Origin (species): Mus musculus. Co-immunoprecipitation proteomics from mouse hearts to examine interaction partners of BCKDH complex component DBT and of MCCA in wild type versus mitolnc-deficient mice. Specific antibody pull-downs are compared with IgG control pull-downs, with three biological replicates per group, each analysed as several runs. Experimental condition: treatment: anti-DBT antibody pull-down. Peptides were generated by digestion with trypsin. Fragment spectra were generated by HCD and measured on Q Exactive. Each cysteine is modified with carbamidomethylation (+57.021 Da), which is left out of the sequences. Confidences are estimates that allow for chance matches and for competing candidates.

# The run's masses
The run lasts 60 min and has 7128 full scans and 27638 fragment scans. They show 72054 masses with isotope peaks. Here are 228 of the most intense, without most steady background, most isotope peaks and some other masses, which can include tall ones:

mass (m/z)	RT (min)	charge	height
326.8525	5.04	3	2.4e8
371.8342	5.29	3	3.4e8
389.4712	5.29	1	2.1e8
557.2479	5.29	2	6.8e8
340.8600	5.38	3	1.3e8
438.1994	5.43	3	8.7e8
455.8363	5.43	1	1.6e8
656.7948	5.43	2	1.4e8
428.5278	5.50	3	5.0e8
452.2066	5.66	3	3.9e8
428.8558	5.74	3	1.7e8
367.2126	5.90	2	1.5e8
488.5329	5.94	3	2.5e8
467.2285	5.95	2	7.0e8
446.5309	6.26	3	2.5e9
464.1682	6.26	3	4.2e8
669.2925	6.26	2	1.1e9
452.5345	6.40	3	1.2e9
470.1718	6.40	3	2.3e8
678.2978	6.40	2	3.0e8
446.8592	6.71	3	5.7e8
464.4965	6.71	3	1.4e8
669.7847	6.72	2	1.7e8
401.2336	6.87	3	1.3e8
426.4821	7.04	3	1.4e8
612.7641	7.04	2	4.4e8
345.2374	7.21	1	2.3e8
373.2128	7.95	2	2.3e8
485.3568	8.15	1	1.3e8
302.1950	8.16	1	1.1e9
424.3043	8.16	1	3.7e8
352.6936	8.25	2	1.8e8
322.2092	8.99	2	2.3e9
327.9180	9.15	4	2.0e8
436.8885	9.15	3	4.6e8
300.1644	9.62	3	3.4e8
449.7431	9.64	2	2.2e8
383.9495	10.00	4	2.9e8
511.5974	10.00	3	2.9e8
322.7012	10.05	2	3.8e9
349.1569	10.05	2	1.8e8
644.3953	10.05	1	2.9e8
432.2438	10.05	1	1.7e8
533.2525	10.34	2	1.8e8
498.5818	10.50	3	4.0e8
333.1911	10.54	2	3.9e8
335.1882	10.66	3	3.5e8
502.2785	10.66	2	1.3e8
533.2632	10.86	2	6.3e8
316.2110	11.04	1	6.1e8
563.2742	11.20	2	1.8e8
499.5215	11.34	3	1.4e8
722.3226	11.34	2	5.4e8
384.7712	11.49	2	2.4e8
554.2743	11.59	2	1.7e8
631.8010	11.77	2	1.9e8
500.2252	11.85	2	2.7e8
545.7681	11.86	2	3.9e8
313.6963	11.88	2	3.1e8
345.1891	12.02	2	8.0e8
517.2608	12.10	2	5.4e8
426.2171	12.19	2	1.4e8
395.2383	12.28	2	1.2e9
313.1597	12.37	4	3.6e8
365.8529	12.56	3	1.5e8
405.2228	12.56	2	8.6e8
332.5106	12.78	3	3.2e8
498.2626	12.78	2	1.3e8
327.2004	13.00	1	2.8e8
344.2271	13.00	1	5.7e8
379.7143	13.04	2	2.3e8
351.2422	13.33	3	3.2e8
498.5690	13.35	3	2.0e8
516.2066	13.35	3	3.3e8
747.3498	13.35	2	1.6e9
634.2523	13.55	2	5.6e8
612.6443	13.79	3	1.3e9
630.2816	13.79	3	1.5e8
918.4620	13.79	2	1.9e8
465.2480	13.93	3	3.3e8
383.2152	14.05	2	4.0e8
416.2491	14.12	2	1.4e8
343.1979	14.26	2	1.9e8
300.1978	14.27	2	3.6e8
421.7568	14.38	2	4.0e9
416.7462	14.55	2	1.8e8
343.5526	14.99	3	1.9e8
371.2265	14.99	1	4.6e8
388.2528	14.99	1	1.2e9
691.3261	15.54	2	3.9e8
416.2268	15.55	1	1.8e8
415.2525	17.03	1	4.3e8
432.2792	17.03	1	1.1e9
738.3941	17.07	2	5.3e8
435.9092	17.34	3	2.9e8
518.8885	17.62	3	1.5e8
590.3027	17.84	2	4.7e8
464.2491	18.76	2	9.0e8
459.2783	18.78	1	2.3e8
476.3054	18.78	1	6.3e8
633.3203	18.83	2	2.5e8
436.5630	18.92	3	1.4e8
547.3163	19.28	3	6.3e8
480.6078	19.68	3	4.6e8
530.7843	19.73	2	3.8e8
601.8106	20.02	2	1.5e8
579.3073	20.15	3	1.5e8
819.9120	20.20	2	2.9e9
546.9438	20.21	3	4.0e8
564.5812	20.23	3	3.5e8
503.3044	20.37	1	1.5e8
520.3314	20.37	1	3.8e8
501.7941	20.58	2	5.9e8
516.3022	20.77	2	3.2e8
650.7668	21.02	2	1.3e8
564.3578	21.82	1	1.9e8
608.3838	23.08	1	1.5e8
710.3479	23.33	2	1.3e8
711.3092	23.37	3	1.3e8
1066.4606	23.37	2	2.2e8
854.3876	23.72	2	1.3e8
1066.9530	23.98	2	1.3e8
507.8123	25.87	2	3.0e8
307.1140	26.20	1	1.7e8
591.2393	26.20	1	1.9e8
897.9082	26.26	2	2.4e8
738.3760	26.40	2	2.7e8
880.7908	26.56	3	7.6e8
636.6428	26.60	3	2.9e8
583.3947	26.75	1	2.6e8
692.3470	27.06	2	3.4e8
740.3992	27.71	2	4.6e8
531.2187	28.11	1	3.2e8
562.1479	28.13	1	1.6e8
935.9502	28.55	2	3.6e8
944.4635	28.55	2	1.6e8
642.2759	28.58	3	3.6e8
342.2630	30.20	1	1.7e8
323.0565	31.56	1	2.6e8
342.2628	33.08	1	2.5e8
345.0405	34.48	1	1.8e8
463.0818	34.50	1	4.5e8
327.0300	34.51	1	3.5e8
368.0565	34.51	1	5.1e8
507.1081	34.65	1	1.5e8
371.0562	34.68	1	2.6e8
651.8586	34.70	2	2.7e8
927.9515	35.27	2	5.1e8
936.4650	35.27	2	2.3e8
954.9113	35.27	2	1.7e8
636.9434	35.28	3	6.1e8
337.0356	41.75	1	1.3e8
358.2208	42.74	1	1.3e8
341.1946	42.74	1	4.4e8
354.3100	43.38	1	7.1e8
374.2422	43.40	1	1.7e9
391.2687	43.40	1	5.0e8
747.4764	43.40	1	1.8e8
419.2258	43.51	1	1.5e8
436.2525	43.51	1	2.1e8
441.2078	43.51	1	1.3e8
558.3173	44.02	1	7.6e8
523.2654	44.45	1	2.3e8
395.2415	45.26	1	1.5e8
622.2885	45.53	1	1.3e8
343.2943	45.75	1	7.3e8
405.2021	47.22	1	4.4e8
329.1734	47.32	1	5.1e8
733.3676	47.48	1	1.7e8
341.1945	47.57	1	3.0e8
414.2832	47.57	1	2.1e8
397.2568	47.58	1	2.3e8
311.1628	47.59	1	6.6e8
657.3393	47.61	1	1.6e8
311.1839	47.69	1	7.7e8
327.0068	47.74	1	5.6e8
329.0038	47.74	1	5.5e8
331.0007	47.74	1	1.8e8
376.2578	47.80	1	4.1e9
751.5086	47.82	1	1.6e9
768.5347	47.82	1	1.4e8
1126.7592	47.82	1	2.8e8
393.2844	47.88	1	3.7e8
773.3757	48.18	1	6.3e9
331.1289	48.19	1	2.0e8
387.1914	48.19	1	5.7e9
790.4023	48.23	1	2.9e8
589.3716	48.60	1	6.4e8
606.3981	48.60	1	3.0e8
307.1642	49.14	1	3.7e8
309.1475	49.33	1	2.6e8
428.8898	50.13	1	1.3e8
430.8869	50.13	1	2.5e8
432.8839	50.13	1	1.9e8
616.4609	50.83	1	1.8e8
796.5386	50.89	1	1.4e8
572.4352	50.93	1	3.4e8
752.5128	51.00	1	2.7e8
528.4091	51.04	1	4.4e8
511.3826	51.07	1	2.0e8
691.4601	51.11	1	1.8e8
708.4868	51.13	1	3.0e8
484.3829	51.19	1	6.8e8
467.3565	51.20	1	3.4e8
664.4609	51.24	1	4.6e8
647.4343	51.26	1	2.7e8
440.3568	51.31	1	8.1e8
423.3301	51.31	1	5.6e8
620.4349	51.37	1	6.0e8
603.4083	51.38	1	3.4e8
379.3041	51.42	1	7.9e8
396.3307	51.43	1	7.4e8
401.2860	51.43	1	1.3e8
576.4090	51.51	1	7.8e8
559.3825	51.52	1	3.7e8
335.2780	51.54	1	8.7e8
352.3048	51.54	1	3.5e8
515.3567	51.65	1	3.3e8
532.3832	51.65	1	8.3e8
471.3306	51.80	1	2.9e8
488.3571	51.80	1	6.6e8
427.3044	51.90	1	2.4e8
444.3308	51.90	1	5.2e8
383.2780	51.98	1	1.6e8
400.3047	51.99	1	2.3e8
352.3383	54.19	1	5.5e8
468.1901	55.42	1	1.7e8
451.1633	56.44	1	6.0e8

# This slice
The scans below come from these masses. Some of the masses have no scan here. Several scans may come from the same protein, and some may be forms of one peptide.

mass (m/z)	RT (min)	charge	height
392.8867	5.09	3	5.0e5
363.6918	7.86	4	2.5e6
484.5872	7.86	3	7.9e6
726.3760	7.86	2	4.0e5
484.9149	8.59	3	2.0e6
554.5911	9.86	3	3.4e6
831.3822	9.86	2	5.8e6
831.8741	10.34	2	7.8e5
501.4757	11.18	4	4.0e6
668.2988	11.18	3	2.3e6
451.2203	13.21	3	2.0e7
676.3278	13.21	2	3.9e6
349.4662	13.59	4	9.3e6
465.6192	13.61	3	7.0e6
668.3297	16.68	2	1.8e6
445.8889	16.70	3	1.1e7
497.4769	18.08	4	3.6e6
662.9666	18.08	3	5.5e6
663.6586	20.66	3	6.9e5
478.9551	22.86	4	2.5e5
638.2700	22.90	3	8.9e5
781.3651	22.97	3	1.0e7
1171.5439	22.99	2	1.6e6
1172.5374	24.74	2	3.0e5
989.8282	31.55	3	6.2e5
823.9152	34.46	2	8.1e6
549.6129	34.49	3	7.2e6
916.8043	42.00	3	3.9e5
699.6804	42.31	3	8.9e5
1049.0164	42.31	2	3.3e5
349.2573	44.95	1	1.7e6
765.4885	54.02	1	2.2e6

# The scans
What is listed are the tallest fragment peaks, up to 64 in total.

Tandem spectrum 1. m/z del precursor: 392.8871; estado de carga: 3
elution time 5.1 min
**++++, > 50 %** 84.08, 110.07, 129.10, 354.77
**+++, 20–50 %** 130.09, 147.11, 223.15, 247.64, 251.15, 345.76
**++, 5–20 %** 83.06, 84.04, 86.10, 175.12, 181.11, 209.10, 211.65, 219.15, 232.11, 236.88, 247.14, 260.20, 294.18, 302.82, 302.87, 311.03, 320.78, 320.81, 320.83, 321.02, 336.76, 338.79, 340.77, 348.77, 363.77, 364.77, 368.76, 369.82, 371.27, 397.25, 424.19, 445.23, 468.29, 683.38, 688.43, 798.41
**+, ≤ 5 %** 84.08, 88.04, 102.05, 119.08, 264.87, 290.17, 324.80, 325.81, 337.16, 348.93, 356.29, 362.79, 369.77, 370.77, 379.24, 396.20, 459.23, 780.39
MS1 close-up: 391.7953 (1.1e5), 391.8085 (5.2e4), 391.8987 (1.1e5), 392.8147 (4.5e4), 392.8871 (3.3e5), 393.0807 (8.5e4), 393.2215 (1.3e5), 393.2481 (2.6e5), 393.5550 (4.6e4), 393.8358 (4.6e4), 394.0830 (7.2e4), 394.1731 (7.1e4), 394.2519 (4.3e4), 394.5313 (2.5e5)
Ranked matches:
* HLKN(+0.98)SQAHLK | 98%
Labelled peaks: imm Q-NH3 (84.04), imm K-NH3 (84.08), imm L/I (86.10), imm H (110.07), y1-H2O (129.10), y1-NH3 (130.09), y1 (147.11), internal AH-CO (181.11), internal AH (209.10), a2 (223.15), b4²⁺ (247.64), b2 (251.15), y2 (260.20), y5-NH3²⁺ (290.17), internal QAH (337.16), b3 (379.24), y3 (397.25), internal SQAH (424.19), b8²⁺ (459.23), y4 (468.29), y6 (683.38), b7 (780.39), y7 (798.41)

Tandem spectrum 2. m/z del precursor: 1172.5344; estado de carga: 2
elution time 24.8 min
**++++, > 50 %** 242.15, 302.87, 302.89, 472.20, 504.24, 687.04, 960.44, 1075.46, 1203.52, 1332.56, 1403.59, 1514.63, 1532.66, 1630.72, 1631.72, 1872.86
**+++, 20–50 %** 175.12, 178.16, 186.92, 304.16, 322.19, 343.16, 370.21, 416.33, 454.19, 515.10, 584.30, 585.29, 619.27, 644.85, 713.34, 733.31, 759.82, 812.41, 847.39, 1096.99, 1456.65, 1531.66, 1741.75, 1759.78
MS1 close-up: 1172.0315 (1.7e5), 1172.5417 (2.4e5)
Ranked matches:
* NDLQ(+0.98)LQVQAEQDNLNDAEER at M+1 | 85%
Labelled peaks: y1 (175.12), internal LQ (242.15), y2 (304.16), b3 (343.16), b4-H2O (454.19), b4 (472.20), y4 (504.24), b5 (585.29), y5 (619.27), b6 (713.34), y6 (733.31), b7 (812.41), y8 (960.44), y9 (1075.46), y10 (1203.52), y11 (1332.56), y12 (1403.59), y13-NH3 (1514.63), y13 (1531.66), y13+i (1532.66), y14 (1630.72), y14+i (1631.72), y15-NH3 (1741.75)

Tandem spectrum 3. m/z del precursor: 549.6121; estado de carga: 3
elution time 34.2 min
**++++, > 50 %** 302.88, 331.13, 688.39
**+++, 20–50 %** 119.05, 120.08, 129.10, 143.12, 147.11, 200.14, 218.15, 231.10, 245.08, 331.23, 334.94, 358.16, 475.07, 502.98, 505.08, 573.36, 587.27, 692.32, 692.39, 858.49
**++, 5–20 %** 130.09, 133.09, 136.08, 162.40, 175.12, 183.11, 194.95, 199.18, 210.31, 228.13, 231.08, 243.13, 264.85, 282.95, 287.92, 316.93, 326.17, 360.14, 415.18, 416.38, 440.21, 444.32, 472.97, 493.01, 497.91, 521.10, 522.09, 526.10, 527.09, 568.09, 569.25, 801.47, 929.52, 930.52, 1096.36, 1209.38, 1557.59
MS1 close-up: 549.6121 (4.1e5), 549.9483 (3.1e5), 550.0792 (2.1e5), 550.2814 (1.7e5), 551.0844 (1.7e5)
Ranked matches:
* NLTEEMAGLDEIIAK | 99%
Labelled peaks: y1-H2O (129.10), y1-NH3 (130.09), y1 (147.11), a2 (200.14), y2 (218.15), b2 (228.13), y3 (331.23), internal LDE (358.16), internal TEE (360.14), internal GLDE (415.18), b4-H2O (440.21), y4 (444.32), b5-H2O (569.25), y5 (573.36), b5 (587.27), y6 (688.39), y7 (801.47), y8 (858.49), y9 (929.52), y9+i (930.52)

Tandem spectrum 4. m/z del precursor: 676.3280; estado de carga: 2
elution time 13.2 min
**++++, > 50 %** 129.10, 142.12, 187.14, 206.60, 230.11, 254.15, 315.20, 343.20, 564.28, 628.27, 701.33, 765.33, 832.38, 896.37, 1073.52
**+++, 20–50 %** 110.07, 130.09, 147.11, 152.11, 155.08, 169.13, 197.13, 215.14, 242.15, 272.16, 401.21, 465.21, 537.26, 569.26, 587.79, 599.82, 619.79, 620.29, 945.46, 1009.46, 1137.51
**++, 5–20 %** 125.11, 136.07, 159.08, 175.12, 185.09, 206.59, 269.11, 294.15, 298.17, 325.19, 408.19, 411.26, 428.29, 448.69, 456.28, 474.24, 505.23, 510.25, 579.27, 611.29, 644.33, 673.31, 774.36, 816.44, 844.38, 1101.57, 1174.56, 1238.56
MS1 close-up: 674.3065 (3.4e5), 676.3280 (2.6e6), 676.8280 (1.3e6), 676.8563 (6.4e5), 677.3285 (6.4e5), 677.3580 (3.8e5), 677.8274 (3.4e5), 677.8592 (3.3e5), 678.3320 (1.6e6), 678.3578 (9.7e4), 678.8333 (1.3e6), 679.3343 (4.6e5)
Ranked matches:
* LTGAIMHYGNM(+15.99)K | 99%
Labelled peaks: imm H (110.07), y1-H2O (129.10), y1-NH3 (130.09), imm Y (136.07), y1 (147.11), internal TG (159.08), a2 (187.14), b2-H2O (197.13), b2 (215.14), internal TGA (230.11), internal GAI (242.15), b3-H2O (254.15), internal MH (269.11), b3 (272.16), y2 (294.15), a4 (315.20), b4-H2O (325.19), b4 (343.20), y4-CH4SO (401.21), y3 (408.19), a5 (428.29), y7²⁺ (448.69), b5 (456.28), y4 (465.21), y8²⁺ (505.23), y10-CH4SO²⁺ (537.26), y5-CH4SO (564.28), y10²⁺ (569.26), y11-CH4SO²⁺ (587.79), y11²⁺ (619.79), y11²⁺+i (620.29), y5 (628.27), precursor-CH4SO²⁺ (644.33), y6-CH4SO (701.33), y6 (765.33), y7-CH4SO (832.38), y7 (896.37), y8-CH4SO (945.46), y8 (1009.46), y10-CH4SO (1073.52), y10 (1137.51), y11-CH4SO (1174.56), y11 (1238.56)

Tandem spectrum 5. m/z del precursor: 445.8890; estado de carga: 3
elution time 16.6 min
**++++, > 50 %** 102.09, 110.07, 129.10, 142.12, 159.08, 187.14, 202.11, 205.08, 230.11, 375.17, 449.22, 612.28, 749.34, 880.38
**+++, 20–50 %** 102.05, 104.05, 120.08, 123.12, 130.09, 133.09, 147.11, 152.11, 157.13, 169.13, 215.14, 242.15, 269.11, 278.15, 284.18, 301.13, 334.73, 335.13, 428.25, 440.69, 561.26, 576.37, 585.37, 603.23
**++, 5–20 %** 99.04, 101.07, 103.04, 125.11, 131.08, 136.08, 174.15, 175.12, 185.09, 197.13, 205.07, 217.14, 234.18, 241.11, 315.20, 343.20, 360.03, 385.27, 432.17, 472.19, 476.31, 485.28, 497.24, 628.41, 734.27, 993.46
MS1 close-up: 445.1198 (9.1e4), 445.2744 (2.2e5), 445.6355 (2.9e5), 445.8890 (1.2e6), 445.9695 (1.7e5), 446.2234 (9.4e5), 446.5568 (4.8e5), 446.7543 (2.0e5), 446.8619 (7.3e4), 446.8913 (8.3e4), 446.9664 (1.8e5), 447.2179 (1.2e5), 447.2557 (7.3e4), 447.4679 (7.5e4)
Against scan 4, this peptide measures about 16.00 Da lighter. Shared peaks include that scan's b2, b4 and y1. Shifted by that mass: scan 4's y2 to 278.15, y4 to 449.22, y5 to 612.28, y6 to 749.34, y7 to 880.38.
Ranked matches:
* LTGAIMHYGNMK | 99%
Labelled peaks: imm M (104.05), imm H (110.07), y1-H2O (129.10), y1-NH3 (130.09), imm Y (136.08), y1 (147.11), a2 (187.14), b2-H2O (197.13), b2 (215.14), internal TGA (230.11), internal GAI (242.15), y2 (278.15), a4 (315.20), internal YGN (335.13), b4 (343.20), y6²⁺ (375.17), internal MHY (432.17), y7²⁺ (440.69), y4 (449.22), internal HYGN (472.19), y8²⁺ (497.24), y10²⁺ (561.26), y5 (612.28), y6 (749.34), y7 (880.38), y8 (993.46)

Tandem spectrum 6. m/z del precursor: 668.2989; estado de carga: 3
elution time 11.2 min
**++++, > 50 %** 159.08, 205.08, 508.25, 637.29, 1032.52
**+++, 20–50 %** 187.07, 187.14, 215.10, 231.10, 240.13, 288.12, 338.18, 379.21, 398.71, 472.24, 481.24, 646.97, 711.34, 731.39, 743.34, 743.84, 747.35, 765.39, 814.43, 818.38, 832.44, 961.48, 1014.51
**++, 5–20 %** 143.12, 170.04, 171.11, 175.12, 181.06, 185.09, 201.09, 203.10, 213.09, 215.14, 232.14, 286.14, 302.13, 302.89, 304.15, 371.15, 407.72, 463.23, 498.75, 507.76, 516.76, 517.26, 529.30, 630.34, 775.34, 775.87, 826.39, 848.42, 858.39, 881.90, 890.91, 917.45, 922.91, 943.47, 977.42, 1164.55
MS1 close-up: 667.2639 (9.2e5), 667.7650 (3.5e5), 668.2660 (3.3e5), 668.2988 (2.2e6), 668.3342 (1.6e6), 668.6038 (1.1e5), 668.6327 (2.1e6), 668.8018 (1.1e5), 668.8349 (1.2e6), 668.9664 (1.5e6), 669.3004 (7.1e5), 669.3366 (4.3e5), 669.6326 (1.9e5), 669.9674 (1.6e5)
Ranked matches:
* SAETEKEMANM(+15.99)KEEFGR | 85%
* SAETEKEM(+15.99)ANMKEEFGR | 10%
Too few site-determining ions to place the modification firmly.
Labelled peaks for the leading candidate: b2 (159.08), y1 (175.12), y2 (232.14), b3 (288.12), internal AET (302.13), b4-H2O (371.15), y3 (379.21), y4 (508.25), y5 (637.29), precursor-CH4SO³⁺ (646.97), y12-CH4SO²⁺ (711.34), y12²⁺ (743.34), y12²⁺+i (743.84), a7 (747.35), y6 (765.39), b7 (775.34), y14-CH4SO²⁺ (826.39), y7-CH4SO (848.42), y14²⁺ (858.39), y15-CH4SO²⁺ (890.91), y15²⁺ (922.91), b9 (977.42), y10-CH4SO (1164.55)

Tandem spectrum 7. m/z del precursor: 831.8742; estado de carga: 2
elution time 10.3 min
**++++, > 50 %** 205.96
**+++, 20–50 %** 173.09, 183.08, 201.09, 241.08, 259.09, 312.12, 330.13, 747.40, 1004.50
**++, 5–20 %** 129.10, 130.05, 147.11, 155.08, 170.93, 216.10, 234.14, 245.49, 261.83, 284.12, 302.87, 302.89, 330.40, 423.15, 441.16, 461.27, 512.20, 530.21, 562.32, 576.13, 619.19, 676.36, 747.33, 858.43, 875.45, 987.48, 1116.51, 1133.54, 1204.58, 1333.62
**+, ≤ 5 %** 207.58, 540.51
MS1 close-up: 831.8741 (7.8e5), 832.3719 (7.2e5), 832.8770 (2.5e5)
Ranked matches:
* Q(+0.98)AEEAEEQANTNLSK | 99%
Labelled peaks: y1-H2O (129.10), y1 (147.11), a2 (173.09), b2-H2O (183.08), b2 (201.09), internal NT (216.10), y2 (234.14), internal EE-H2O (241.08), internal EE (259.09), b3-H2O (312.12), b3 (330.13), b4-H2O (441.16), y4 (461.27), b5-H2O (512.20), b5 (530.21), y5 (562.32), y6 (676.36), y7 (747.40), y8-NH3 (858.43), y8 (875.45), y9 (1004.50), y10-NH3 (1116.51), y10 (1133.54), y11 (1204.58), y12 (1333.62)

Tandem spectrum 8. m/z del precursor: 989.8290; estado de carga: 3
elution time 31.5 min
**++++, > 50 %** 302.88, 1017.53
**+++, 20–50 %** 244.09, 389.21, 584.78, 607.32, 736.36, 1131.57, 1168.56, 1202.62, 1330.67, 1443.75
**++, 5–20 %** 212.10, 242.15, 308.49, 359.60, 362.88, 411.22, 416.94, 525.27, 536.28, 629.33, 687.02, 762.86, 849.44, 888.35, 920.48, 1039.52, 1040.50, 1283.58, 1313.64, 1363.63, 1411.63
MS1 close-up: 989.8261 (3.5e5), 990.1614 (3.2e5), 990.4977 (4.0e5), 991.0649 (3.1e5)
Ranked matches:
* ENPNANKGTLEDQIIQANPALEAFGNAK | 99%
Labelled peaks: internal NP (212.10), internal QI (242.15), b2 (244.09), y4 (389.21), internal PALE (411.22), internal PNANK (525.27), y5 (536.28), b11²⁺ (584.78), y6 (607.32), internal PALEAF (629.33), y7 (736.36), b14²⁺ (762.86), y8 (849.44), y9 (920.48), y10 (1017.53), b10 (1039.52), y11 (1131.57), b11 (1168.56), y12 (1202.62), b12 (1283.58), y13-NH3 (1313.64), y13 (1330.67), b13 (1411.63), y14 (1443.75)

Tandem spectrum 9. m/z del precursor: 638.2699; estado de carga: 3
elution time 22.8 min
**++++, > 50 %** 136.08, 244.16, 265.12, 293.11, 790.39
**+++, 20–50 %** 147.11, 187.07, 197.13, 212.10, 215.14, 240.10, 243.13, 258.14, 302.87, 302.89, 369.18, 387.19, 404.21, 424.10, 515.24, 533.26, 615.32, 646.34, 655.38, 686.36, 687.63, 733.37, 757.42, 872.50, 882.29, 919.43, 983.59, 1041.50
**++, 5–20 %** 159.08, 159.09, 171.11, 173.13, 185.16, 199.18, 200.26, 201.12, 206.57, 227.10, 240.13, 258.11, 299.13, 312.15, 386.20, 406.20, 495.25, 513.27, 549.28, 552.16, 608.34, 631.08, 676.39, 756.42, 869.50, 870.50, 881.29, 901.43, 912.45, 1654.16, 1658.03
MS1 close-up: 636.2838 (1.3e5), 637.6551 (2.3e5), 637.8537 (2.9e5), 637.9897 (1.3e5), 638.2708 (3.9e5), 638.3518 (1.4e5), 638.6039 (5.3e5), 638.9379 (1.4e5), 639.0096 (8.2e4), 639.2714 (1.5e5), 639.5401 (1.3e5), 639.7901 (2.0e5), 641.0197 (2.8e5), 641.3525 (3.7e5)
Ranked matches:
* LEQQVDDLEGSLEQEK, carrying an iron(III) ion in place of three protons (+52.911 Da) at an undetermined site | 90%
Labelled peaks: y1 (147.11), y2-H2O (258.14), y3-H2O (386.20), y3-NH3 (387.19), y3 (404.21), b3 (424.10), y4-H2O (515.24), y4 (533.26), b4 (552.16), y5 (646.34), y6 (733.37), y7 (790.39), b7 (881.29), y8-H2O (901.43), y8 (919.43)

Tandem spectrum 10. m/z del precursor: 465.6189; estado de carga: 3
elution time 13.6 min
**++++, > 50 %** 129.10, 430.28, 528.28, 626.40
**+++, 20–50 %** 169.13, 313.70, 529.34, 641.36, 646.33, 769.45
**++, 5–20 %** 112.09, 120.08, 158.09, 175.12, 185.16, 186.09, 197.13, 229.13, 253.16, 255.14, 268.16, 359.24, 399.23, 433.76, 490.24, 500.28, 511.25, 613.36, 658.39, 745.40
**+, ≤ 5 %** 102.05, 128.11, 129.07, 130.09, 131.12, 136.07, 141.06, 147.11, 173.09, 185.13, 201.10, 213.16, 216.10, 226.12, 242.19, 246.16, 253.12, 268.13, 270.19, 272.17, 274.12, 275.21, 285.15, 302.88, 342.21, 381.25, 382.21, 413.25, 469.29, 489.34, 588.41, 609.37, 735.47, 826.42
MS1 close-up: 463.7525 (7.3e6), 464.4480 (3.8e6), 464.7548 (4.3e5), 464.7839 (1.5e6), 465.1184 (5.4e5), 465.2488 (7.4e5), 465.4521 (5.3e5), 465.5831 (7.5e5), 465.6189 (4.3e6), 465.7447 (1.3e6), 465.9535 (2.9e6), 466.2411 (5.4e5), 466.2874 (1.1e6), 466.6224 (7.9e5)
Ranked matches:
* LREELKPVALAR | 99%
Labelled peaks: imm E (102.05), imm R-NH3 (112.09), y1-NH3 (158.09), internal PV-CO (169.13), y1 (175.12), internal AL (185.13), internal PV (197.13), y2-NH3 (229.13), internal LK (242.19), y2 (246.16), b2-NH3 (253.16), internal PVA (268.16), b2 (270.19), y6²⁺ (313.70), y3-NH3 (342.21), y3 (359.24), internal PVAL (381.25), b3-NH3 (382.21), b3 (399.23), y4-NH3 (413.25), y4 (430.28), b7²⁺ (433.76), a4 (500.28), b4-NH3 (511.25), b4 (528.28), y5 (529.34), y6-NH3 (609.37), a5 (613.36), y6 (626.40), b5 (641.36), b6 (769.45)
Probable co-eluting peptide: NAVGVSMPR (2+), giving b2 (186.09), y2 (272.17), b3 (285.15), y4 (490.24), y6 (646.33), y7 (745.40)

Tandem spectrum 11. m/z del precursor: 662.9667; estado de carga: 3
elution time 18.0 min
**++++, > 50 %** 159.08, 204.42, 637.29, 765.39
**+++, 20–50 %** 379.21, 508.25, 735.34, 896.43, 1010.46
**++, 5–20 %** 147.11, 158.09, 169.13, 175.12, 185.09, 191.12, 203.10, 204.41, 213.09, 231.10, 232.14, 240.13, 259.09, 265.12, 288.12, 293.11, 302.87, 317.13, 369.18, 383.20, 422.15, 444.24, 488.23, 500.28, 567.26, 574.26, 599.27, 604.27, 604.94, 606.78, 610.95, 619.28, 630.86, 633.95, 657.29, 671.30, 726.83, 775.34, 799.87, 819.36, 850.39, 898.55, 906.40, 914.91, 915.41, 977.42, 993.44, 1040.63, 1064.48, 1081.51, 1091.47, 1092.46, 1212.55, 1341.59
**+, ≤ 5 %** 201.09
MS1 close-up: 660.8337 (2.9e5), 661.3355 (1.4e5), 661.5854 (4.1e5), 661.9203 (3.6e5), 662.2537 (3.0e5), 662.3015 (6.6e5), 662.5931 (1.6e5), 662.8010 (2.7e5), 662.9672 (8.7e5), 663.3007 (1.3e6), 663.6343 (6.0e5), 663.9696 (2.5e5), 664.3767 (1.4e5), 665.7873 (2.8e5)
Relative to scan 6, the neutral mass is about 16.00 Da lighter. The peaks in common include that scan's b7, b9, y1, y2, y3, y4, y5 and y6. Moved by the same mass, divided by the ion's charge: that scan's y12²⁺ to 735.34, y14²⁺ to 850.39, y15²⁺ to 914.91.
Ranked matches:
* SAETEKEMANMKEEFGR | 99%
Labelled peaks: y1-NH3 (158.09), b2 (159.08), y1 (175.12), internal AE (201.09), internal ET-CO (203.10), internal ET-H2O (213.09), internal ET (231.10), y2 (232.14), internal EE (259.09), b3 (288.12), internal MAN (317.13), y3 (379.21), y6²⁺ (383.20), internal ETEK (488.23), y4 (508.25), y14³⁺ (567.26), y10²⁺ (606.78), y5-H2O (619.28), y16³⁺ (633.95), y5 (637.29), precursor-NH3³⁺ (657.29), y11²⁺ (671.30), y12-NH3²⁺ (726.83), y12²⁺ (735.34), y6 (765.39), b7 (775.34), y13²⁺ (799.87), y14²⁺ (850.39), y7 (896.43), y15²⁺ (914.91), y15²⁺+i (915.41), b9 (977.42), y8-NH3 (993.44), y8 (1010.46), y9-NH3 (1064.48), y9 (1081.51), b10 (1091.47), b10+i (1092.46), y10 (1212.55), y11 (1341.59)

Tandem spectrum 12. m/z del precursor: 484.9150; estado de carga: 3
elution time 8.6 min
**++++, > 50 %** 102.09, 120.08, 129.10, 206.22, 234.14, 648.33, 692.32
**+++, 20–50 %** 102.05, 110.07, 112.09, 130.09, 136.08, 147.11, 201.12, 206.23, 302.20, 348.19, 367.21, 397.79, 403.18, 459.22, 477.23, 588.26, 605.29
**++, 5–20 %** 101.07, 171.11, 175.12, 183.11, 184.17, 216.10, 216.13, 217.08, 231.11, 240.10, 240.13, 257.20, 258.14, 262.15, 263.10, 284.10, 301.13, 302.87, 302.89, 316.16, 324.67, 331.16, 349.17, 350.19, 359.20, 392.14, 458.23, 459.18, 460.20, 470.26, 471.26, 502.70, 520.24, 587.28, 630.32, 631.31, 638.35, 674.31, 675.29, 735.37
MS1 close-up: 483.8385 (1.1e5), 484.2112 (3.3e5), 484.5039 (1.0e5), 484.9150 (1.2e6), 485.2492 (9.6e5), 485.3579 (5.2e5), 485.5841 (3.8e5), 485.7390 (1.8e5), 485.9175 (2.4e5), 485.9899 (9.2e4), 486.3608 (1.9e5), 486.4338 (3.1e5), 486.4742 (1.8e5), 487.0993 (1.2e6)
Ranked matches:
* KKEFDISQQN(+0.98)SK | 65%
* KKEFDISQQ(+0.98)NSK | 30%
Too few site-determining ions to place the modification firmly.
Labelled peaks for the leading candidate: imm Q (101.07), imm E (102.05), imm F (120.08), b2²⁺ (129.10), y1-NH3 (130.09), y1 (147.11), internal IS-H2O (183.11), internal IS (201.12), internal SQ (216.10), y2-H2O (216.13), y2 (234.14), internal KE-H2O (240.13), b2 (257.20), internal KE (258.14), internal FD (263.10), b5-NH3²⁺ (316.16), b5²⁺ (324.67), y3-H2O (331.16), y3 (349.17), internal EFD (392.14), internal SQQN(+0.98) (459.18), y4-H2O (459.22), y4-NH3 (460.20), y4 (477.23), internal KEFD (520.24), y5-H2O (587.28), y5-NH3 (588.26), y5 (605.29), b5-H2O (630.32), b5-NH3 (631.31), b5 (648.33), y6-H2O (674.31), y6-NH3 (675.29), y6 (692.32)

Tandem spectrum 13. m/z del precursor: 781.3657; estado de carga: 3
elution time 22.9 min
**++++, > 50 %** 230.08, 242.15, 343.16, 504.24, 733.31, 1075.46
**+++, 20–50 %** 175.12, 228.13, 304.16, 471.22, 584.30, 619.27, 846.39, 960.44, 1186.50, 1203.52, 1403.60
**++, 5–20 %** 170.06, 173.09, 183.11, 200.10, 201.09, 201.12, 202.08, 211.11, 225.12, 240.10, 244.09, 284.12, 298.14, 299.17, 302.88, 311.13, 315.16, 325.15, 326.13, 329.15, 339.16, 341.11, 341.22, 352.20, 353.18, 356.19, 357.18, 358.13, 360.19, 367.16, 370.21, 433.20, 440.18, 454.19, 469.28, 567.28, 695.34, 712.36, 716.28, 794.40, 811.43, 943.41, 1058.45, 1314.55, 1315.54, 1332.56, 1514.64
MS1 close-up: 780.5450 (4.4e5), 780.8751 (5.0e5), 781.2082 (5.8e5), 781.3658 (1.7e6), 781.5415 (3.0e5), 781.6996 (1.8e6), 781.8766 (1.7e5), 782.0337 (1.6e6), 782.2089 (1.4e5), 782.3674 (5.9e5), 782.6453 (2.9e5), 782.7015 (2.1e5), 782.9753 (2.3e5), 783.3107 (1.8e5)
Ranked matches:
* NDLQLQVQAEQDNLNDAEER | 99%
Labelled peaks: internal AE-CO (173.09), y1 (175.12), internal QA (200.10), internal AE (201.09), a2 (202.08), internal QV (228.13), b2 (230.08), internal LQ (242.15), internal QD (244.09), internal VQA (299.17), y2 (304.16), internal QAE-H2O (311.13), a3 (315.16), b3-H2O (325.15), b3-NH3 (326.13), internal QAE (329.15), internal LQV (341.22), b3 (343.16), internal QVQ (356.19), internal DLQ (357.18), internal QDN (358.13), y6²⁺ (367.16), internal QLQ (370.21), y3 (433.20), b4-NH3 (454.19), internal QLQV (469.28), b4 (471.22), y4 (504.24), b5-NH3 (567.28), b5 (584.30), y5 (619.27), b6-NH3 (695.34), b6 (712.36), y6-NH3 (716.28), y6 (733.31), b7-NH3 (794.40), b7 (811.43), y7 (846.39), y8-NH3 (943.41), y8 (960.44), y9-NH3 (1058.45), y9 (1075.46), y10-NH3 (1186.50), y10 (1203.52), y11-H2O (1314.55), y11-NH3 (1315.54), y11 (1332.56), y12 (1403.60), y13-NH3 (1514.64)

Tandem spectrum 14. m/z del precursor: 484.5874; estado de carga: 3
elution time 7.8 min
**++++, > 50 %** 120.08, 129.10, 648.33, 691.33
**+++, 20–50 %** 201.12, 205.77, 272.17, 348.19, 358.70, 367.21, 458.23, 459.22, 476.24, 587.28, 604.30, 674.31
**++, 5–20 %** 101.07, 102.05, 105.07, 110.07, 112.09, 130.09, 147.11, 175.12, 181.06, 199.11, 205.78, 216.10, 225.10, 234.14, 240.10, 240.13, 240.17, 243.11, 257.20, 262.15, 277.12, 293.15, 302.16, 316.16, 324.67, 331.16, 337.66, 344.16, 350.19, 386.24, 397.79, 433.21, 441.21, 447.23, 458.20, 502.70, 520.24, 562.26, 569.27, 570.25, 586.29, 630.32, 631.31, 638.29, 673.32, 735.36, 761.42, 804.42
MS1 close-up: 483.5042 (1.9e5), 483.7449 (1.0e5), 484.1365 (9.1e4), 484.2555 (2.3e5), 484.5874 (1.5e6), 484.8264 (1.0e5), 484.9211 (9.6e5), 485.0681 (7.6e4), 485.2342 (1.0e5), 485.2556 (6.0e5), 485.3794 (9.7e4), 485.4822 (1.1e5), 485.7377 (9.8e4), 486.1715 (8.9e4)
Ranked matches:
* KKEFDISQQNSK | 99%
Labelled peaks: imm Q (101.07), imm E (102.05), imm F (120.08), b2²⁺ (129.10), y1-NH3 (130.09), y1 (147.11), internal IS (201.12), internal SQ (216.10), y2 (234.14), b2-NH3 (240.17), internal QN (243.11), b2 (257.20), internal EF (277.12), b5-NH3²⁺ (316.16), b5²⁺ (324.67), y3-NH3 (331.16), y6-NH3²⁺ (337.66), internal SQQ (344.16), y3 (348.19), b3 (386.24), internal SQQN (458.20), y4-H2O (458.23), y4-NH3 (459.22), y4 (476.24), internal KEFD (520.24), y5-H2O (586.29), y5-NH3 (587.28), y5 (604.30), b5-H2O (630.32), b5-NH3 (631.31), b5 (648.33), y6-H2O (673.32), y6-NH3 (674.31), y6 (691.33), b6 (761.42), y7 (804.42)

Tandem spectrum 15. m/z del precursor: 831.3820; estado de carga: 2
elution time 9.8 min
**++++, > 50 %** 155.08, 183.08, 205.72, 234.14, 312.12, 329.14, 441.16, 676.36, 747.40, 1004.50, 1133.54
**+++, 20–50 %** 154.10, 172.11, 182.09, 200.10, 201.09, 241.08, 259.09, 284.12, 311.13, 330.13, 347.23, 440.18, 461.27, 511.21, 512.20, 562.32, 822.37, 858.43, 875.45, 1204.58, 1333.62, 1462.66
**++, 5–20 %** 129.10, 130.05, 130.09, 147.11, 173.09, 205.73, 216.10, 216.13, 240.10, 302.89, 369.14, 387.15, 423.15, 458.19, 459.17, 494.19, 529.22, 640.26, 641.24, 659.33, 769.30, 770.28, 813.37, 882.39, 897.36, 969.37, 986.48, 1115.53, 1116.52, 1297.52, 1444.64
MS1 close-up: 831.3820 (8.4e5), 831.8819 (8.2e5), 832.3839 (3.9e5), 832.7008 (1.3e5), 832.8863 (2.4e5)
Relative to scan 7, this peptide measures about 0.98 Da lighter. Recurring here: that scan's y5, y6, y7, y8, y9, y10, y11 and y12. Moved by the same mass: scan 7's b2 to 200.10, b3 to 329.14, b5 to 529.22.
Ranked matches:
* QAEEAEEQANTNLSK | 99%
Labelled peaks: y1-H2O (129.10), y1-NH3 (130.09), y1 (147.11), a2 (172.11), internal AE-CO (173.09), b2-H2O (182.09), b2-NH3 (183.08), b2 (200.10), internal AE (201.09), internal NT (216.10), y2-H2O (216.13), y2 (234.14), internal EE-H2O (241.08), internal EE (259.09), b3-H2O (311.13), b3-NH3 (312.12), b3 (329.14), internal AEE (330.13), y3 (347.23), internal EEQ-H2O (369.14), internal EEQ (387.15), b4-H2O (440.18), b4-NH3 (441.16), b4 (458.19), internal EEAE (459.17), y4 (461.27), b5-H2O (511.21), b5-NH3 (512.20), b5 (529.22), y5 (562.32), b6-H2O (640.26), b6-NH3 (641.24), y6-NH3 (659.33), y6 (676.36), y7 (747.40), b7-H2O (769.30), b7-NH3 (770.28), precursor-H2O²⁺ (822.37), y8-NH3 (858.43), y8 (875.45), b8-H2O (897.36), y9-H2O (986.48), y9 (1004.50), y10-H2O (1115.53), y10-NH3 (1116.52), y10 (1133.54), y11 (1204.58), b12-H2O (1297.52), y12 (1333.62), y13-H2O (1444.64), y13 (1462.66)

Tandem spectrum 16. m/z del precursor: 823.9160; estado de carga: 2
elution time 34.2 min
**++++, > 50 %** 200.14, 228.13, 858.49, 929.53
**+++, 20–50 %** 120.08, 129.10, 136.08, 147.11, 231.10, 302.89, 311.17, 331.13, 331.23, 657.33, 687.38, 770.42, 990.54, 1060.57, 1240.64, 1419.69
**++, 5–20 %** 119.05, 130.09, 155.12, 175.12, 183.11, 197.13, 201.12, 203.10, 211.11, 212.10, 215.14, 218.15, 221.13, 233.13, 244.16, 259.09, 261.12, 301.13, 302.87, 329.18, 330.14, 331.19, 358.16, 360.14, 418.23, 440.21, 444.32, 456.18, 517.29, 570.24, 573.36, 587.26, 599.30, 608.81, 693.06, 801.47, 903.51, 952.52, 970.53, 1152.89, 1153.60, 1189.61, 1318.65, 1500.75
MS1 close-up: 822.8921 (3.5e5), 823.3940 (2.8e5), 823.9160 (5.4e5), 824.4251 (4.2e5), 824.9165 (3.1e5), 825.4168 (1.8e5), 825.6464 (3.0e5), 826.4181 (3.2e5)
Same neutral mass as scan 3, in a different charge state and at about the same time. The peaks in common include scan 3's y1, y2, y3, y4, y5, y7, y8 and y9.
Ranked matches:
* NLTEEMAGLDEIIAK | 99%
Labelled peaks: y1-H2O (129.10), y1-NH3 (130.09), y1 (147.11), internal LT-H2O (197.13), a2 (200.14), y2-NH3 (201.12), internal TE-CO (203.10), b2-NH3 (211.11), internal LT (215.14), y2 (218.15), b2 (228.13), internal TE (231.10), internal EE (259.09), b3-H2O (311.17), b3 (329.18), y3 (331.23), internal LDE (358.16), internal TEE (360.14), b4-H2O (440.21), y4 (444.32), b5-NH3 (570.24), y5 (573.36), b5 (587.26), y7 (801.47), y8 (858.49), y9 (929.53), y10 (1060.57), y11 (1189.61), y12 (1318.65), y13 (1419.69)

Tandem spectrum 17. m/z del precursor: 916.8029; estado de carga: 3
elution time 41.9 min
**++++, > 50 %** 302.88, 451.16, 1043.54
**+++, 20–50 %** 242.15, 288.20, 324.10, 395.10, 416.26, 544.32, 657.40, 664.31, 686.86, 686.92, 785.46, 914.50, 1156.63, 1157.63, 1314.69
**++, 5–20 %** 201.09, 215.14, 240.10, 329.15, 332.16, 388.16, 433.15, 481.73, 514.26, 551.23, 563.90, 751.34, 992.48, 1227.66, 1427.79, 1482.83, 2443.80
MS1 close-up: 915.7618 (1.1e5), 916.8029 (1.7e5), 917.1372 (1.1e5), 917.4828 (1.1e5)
Ranked matches:
* YCVQLSQIQ(+0.98)AQISALEEQLQQIR at M+1 | 45%
* YCVQLSQIQAQ(+0.98)ISALEEQLQQIR at M+1 | 40%
Labelled peaks for the leading candidate: internal Q(+0.98)A (201.09), internal QL (242.15), y2 (288.20), b2 (324.10), internal Q(+0.98)AQ (329.15), internal CVQ (388.16), y3 (416.26), y4 (544.32), b4 (551.23), y5 (657.40), b5 (664.31), b6 (751.34), y6 (785.46), y7 (914.50), b8 (992.48), y8 (1043.54), y9 (1156.63), y9+i (1157.63), y10 (1227.66), y11 (1314.69), y12 (1427.79)

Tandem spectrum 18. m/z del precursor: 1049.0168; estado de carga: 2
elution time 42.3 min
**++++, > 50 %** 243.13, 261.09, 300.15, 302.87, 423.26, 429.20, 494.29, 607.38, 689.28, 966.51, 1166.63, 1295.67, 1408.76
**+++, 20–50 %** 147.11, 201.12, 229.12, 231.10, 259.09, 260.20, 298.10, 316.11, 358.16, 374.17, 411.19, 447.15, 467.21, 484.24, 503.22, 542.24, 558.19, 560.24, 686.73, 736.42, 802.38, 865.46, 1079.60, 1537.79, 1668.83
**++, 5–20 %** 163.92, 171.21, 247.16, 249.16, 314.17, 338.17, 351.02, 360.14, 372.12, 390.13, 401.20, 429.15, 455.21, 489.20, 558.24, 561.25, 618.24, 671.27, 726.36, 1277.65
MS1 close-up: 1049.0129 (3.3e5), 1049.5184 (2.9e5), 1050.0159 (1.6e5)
Ranked matches:
* ADLEMQ(+0.98)IESLTEELAYLK | 99%
Labelled peaks: y1 (147.11), internal SL (201.12), internal DL (229.12), internal TE (231.10), internal LE (243.13), internal EE (259.09), y2 (260.20), internal EM (261.09), b3 (300.15), internal ELA (314.17), internal DLE (358.16), internal TEE (360.14), internal EMQ(+0.98)-H2O (372.12), internal LEM (374.17), internal EMQ(+0.98) (390.13), a4 (401.20), b4-H2O (411.19), y3 (423.26), b4 (429.20), internal DLEM (489.20), y4 (494.29), internal LEMQ(+0.98) (503.22), b5 (560.24), y5 (607.38), b6-H2O (671.27), b6 (689.28), y6 (736.42), y7 (865.46), y8 (966.51), y9 (1079.60), y10 (1166.63), y11-H2O (1277.65), y11 (1295.67), y12 (1408.76), y13 (1537.79), y14 (1668.83)

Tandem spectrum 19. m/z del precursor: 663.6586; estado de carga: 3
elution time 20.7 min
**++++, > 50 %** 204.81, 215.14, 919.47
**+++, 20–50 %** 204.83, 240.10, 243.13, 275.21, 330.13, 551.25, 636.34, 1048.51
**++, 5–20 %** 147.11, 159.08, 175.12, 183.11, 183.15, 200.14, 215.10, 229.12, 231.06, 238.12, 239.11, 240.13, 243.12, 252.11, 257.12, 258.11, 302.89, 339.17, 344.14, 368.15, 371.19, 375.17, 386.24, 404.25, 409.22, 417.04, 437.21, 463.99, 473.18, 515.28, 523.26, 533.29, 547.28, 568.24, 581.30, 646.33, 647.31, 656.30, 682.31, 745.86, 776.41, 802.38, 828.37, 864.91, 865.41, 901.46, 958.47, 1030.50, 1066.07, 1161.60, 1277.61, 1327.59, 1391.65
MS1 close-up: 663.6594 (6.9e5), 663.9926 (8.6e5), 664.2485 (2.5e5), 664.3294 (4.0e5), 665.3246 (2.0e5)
Ranked matches:
* LEQQVDDLEGSLEQ(+0.98)EKK | 99%
Labelled peaks: y1 (147.11), a2 (215.14), b2 (243.13), y2 (275.21), internal VDD (330.13), internal DDL (344.14), b3 (371.19), y3-H2O (386.24), y3 (404.25), internal DDLE (473.18), y4-H2O (515.28), y4 (533.29), y10²⁺ (581.30), y13²⁺ (745.86), b7 (828.37), y15-H2O²⁺ (864.91), y15-NH3²⁺ (865.41), y8-H2O (901.46), y8 (919.47), y9-H2O (1030.50), y9 (1048.51), y10 (1161.60), y12 (1391.65)

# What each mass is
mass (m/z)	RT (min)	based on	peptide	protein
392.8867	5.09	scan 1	HLKN(+0.98)SQAHLK	Myh6
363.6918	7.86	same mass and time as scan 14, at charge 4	KKEFDISQQNSK	Myh6
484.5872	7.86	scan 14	KKEFDISQQNSK	Myh6
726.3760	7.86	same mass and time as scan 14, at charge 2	KKEFDISQQNSK	Myh6
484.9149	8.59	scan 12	KKEFDISQQN(+0.98)SK (site uncertain)	Myh6
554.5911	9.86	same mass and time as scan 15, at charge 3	QAEEAEEQANTNLSK	Myh6 (or a close relative)
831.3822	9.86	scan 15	QAEEAEEQANTNLSK	Myh6 (or a close relative)
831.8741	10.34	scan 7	Q(+0.98)AEEAEEQANTNLSK	Myh6 (or a close relative)
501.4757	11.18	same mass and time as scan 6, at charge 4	SAETEKEMANM(+15.99)KEEFGR (site uncertain)	Myh6
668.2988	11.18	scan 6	SAETEKEMANM(+15.99)KEEFGR (site uncertain)	Myh6
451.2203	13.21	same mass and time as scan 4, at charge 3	LTGAIMHYGNM(+15.99)K	Myh6
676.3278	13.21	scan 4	LTGAIMHYGNM(+15.99)K	Myh6
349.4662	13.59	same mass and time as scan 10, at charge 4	LREELKPVALAR	Dbt
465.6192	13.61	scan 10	LREELKPVALAR	Dbt
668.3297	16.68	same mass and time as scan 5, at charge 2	LTGAIMHYGNMK	Myh6
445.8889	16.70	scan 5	LTGAIMHYGNMK	Myh6
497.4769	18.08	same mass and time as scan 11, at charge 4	SAETEKEMANMKEEFGR	Myh6
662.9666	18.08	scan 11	SAETEKEMANMKEEFGR	Myh6
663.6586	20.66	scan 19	LEQQVDDLEGSLEQ(+0.98)EKK	Myh6 (or a close relative)
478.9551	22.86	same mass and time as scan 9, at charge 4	LEQQVDDLEGSLEQEK and an iron(III) ion in place of three protons (+52.911 Da), position not fixed by the fragments	Myh6 (or a close relative)
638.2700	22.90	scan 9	LEQQVDDLEGSLEQEK, carrying an iron(III) ion in place of three protons (+52.911 Da) at an undetermined site	Myh6 (or a close relative)
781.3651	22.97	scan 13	NDLQLQVQAEQDNLNDAEER	Myh6
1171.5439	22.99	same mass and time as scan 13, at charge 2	NDLQLQVQAEQDNLNDAEER	Myh6
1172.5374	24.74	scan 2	NDLQ(+0.98)LQVQAEQDNLNDAEER at M+1	Myh6
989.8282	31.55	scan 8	ENPNANKGTLEDQIIQANPALEAFGNAK	Myh6
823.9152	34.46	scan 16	NLTEEMAGLDEIIAK	Myh6
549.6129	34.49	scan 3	NLTEEMAGLDEIIAK	Myh6
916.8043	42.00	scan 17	YCVQLSQIQ(+0.98)AQISALEEQLQQIR at M+1 (uncertain)	KRT10 of Homo sapiens (or a close relative), a contaminant
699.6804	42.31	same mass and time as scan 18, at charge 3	ADLEMQ(+0.98)IESLTEELAYLK	KRT10 of Homo sapiens (or a close relative), a contaminant
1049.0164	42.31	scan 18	ADLEMQ(+0.98)IESLTEELAYLK	KRT10 of Homo sapiens (or a close relative), a contaminant
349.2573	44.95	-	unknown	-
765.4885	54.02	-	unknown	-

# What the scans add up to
- Scans 1, 2, 3, 4, 5, 6, 7, 8, 9, 11, 12, 13, 14, 15, 16 and 19: 10 peptides of Myosin-6 (Myh6, Q02566). These scans cover residues 208-235, 353-364, 844-860, 887-906, 979-993, 1029-1045, 1084-1095, 1644-1653 and 1883-1897 of its 1938 residues. 3 of the peptides could also come from a close relative.
- Scans 17 and 18: 2 peptides of Keratin, type I cytoskeletal 10 (KRT10, P13645, Homo sapiens), a common contaminant. These scans cover residues 267-284 and 400-422 of its 584 residues.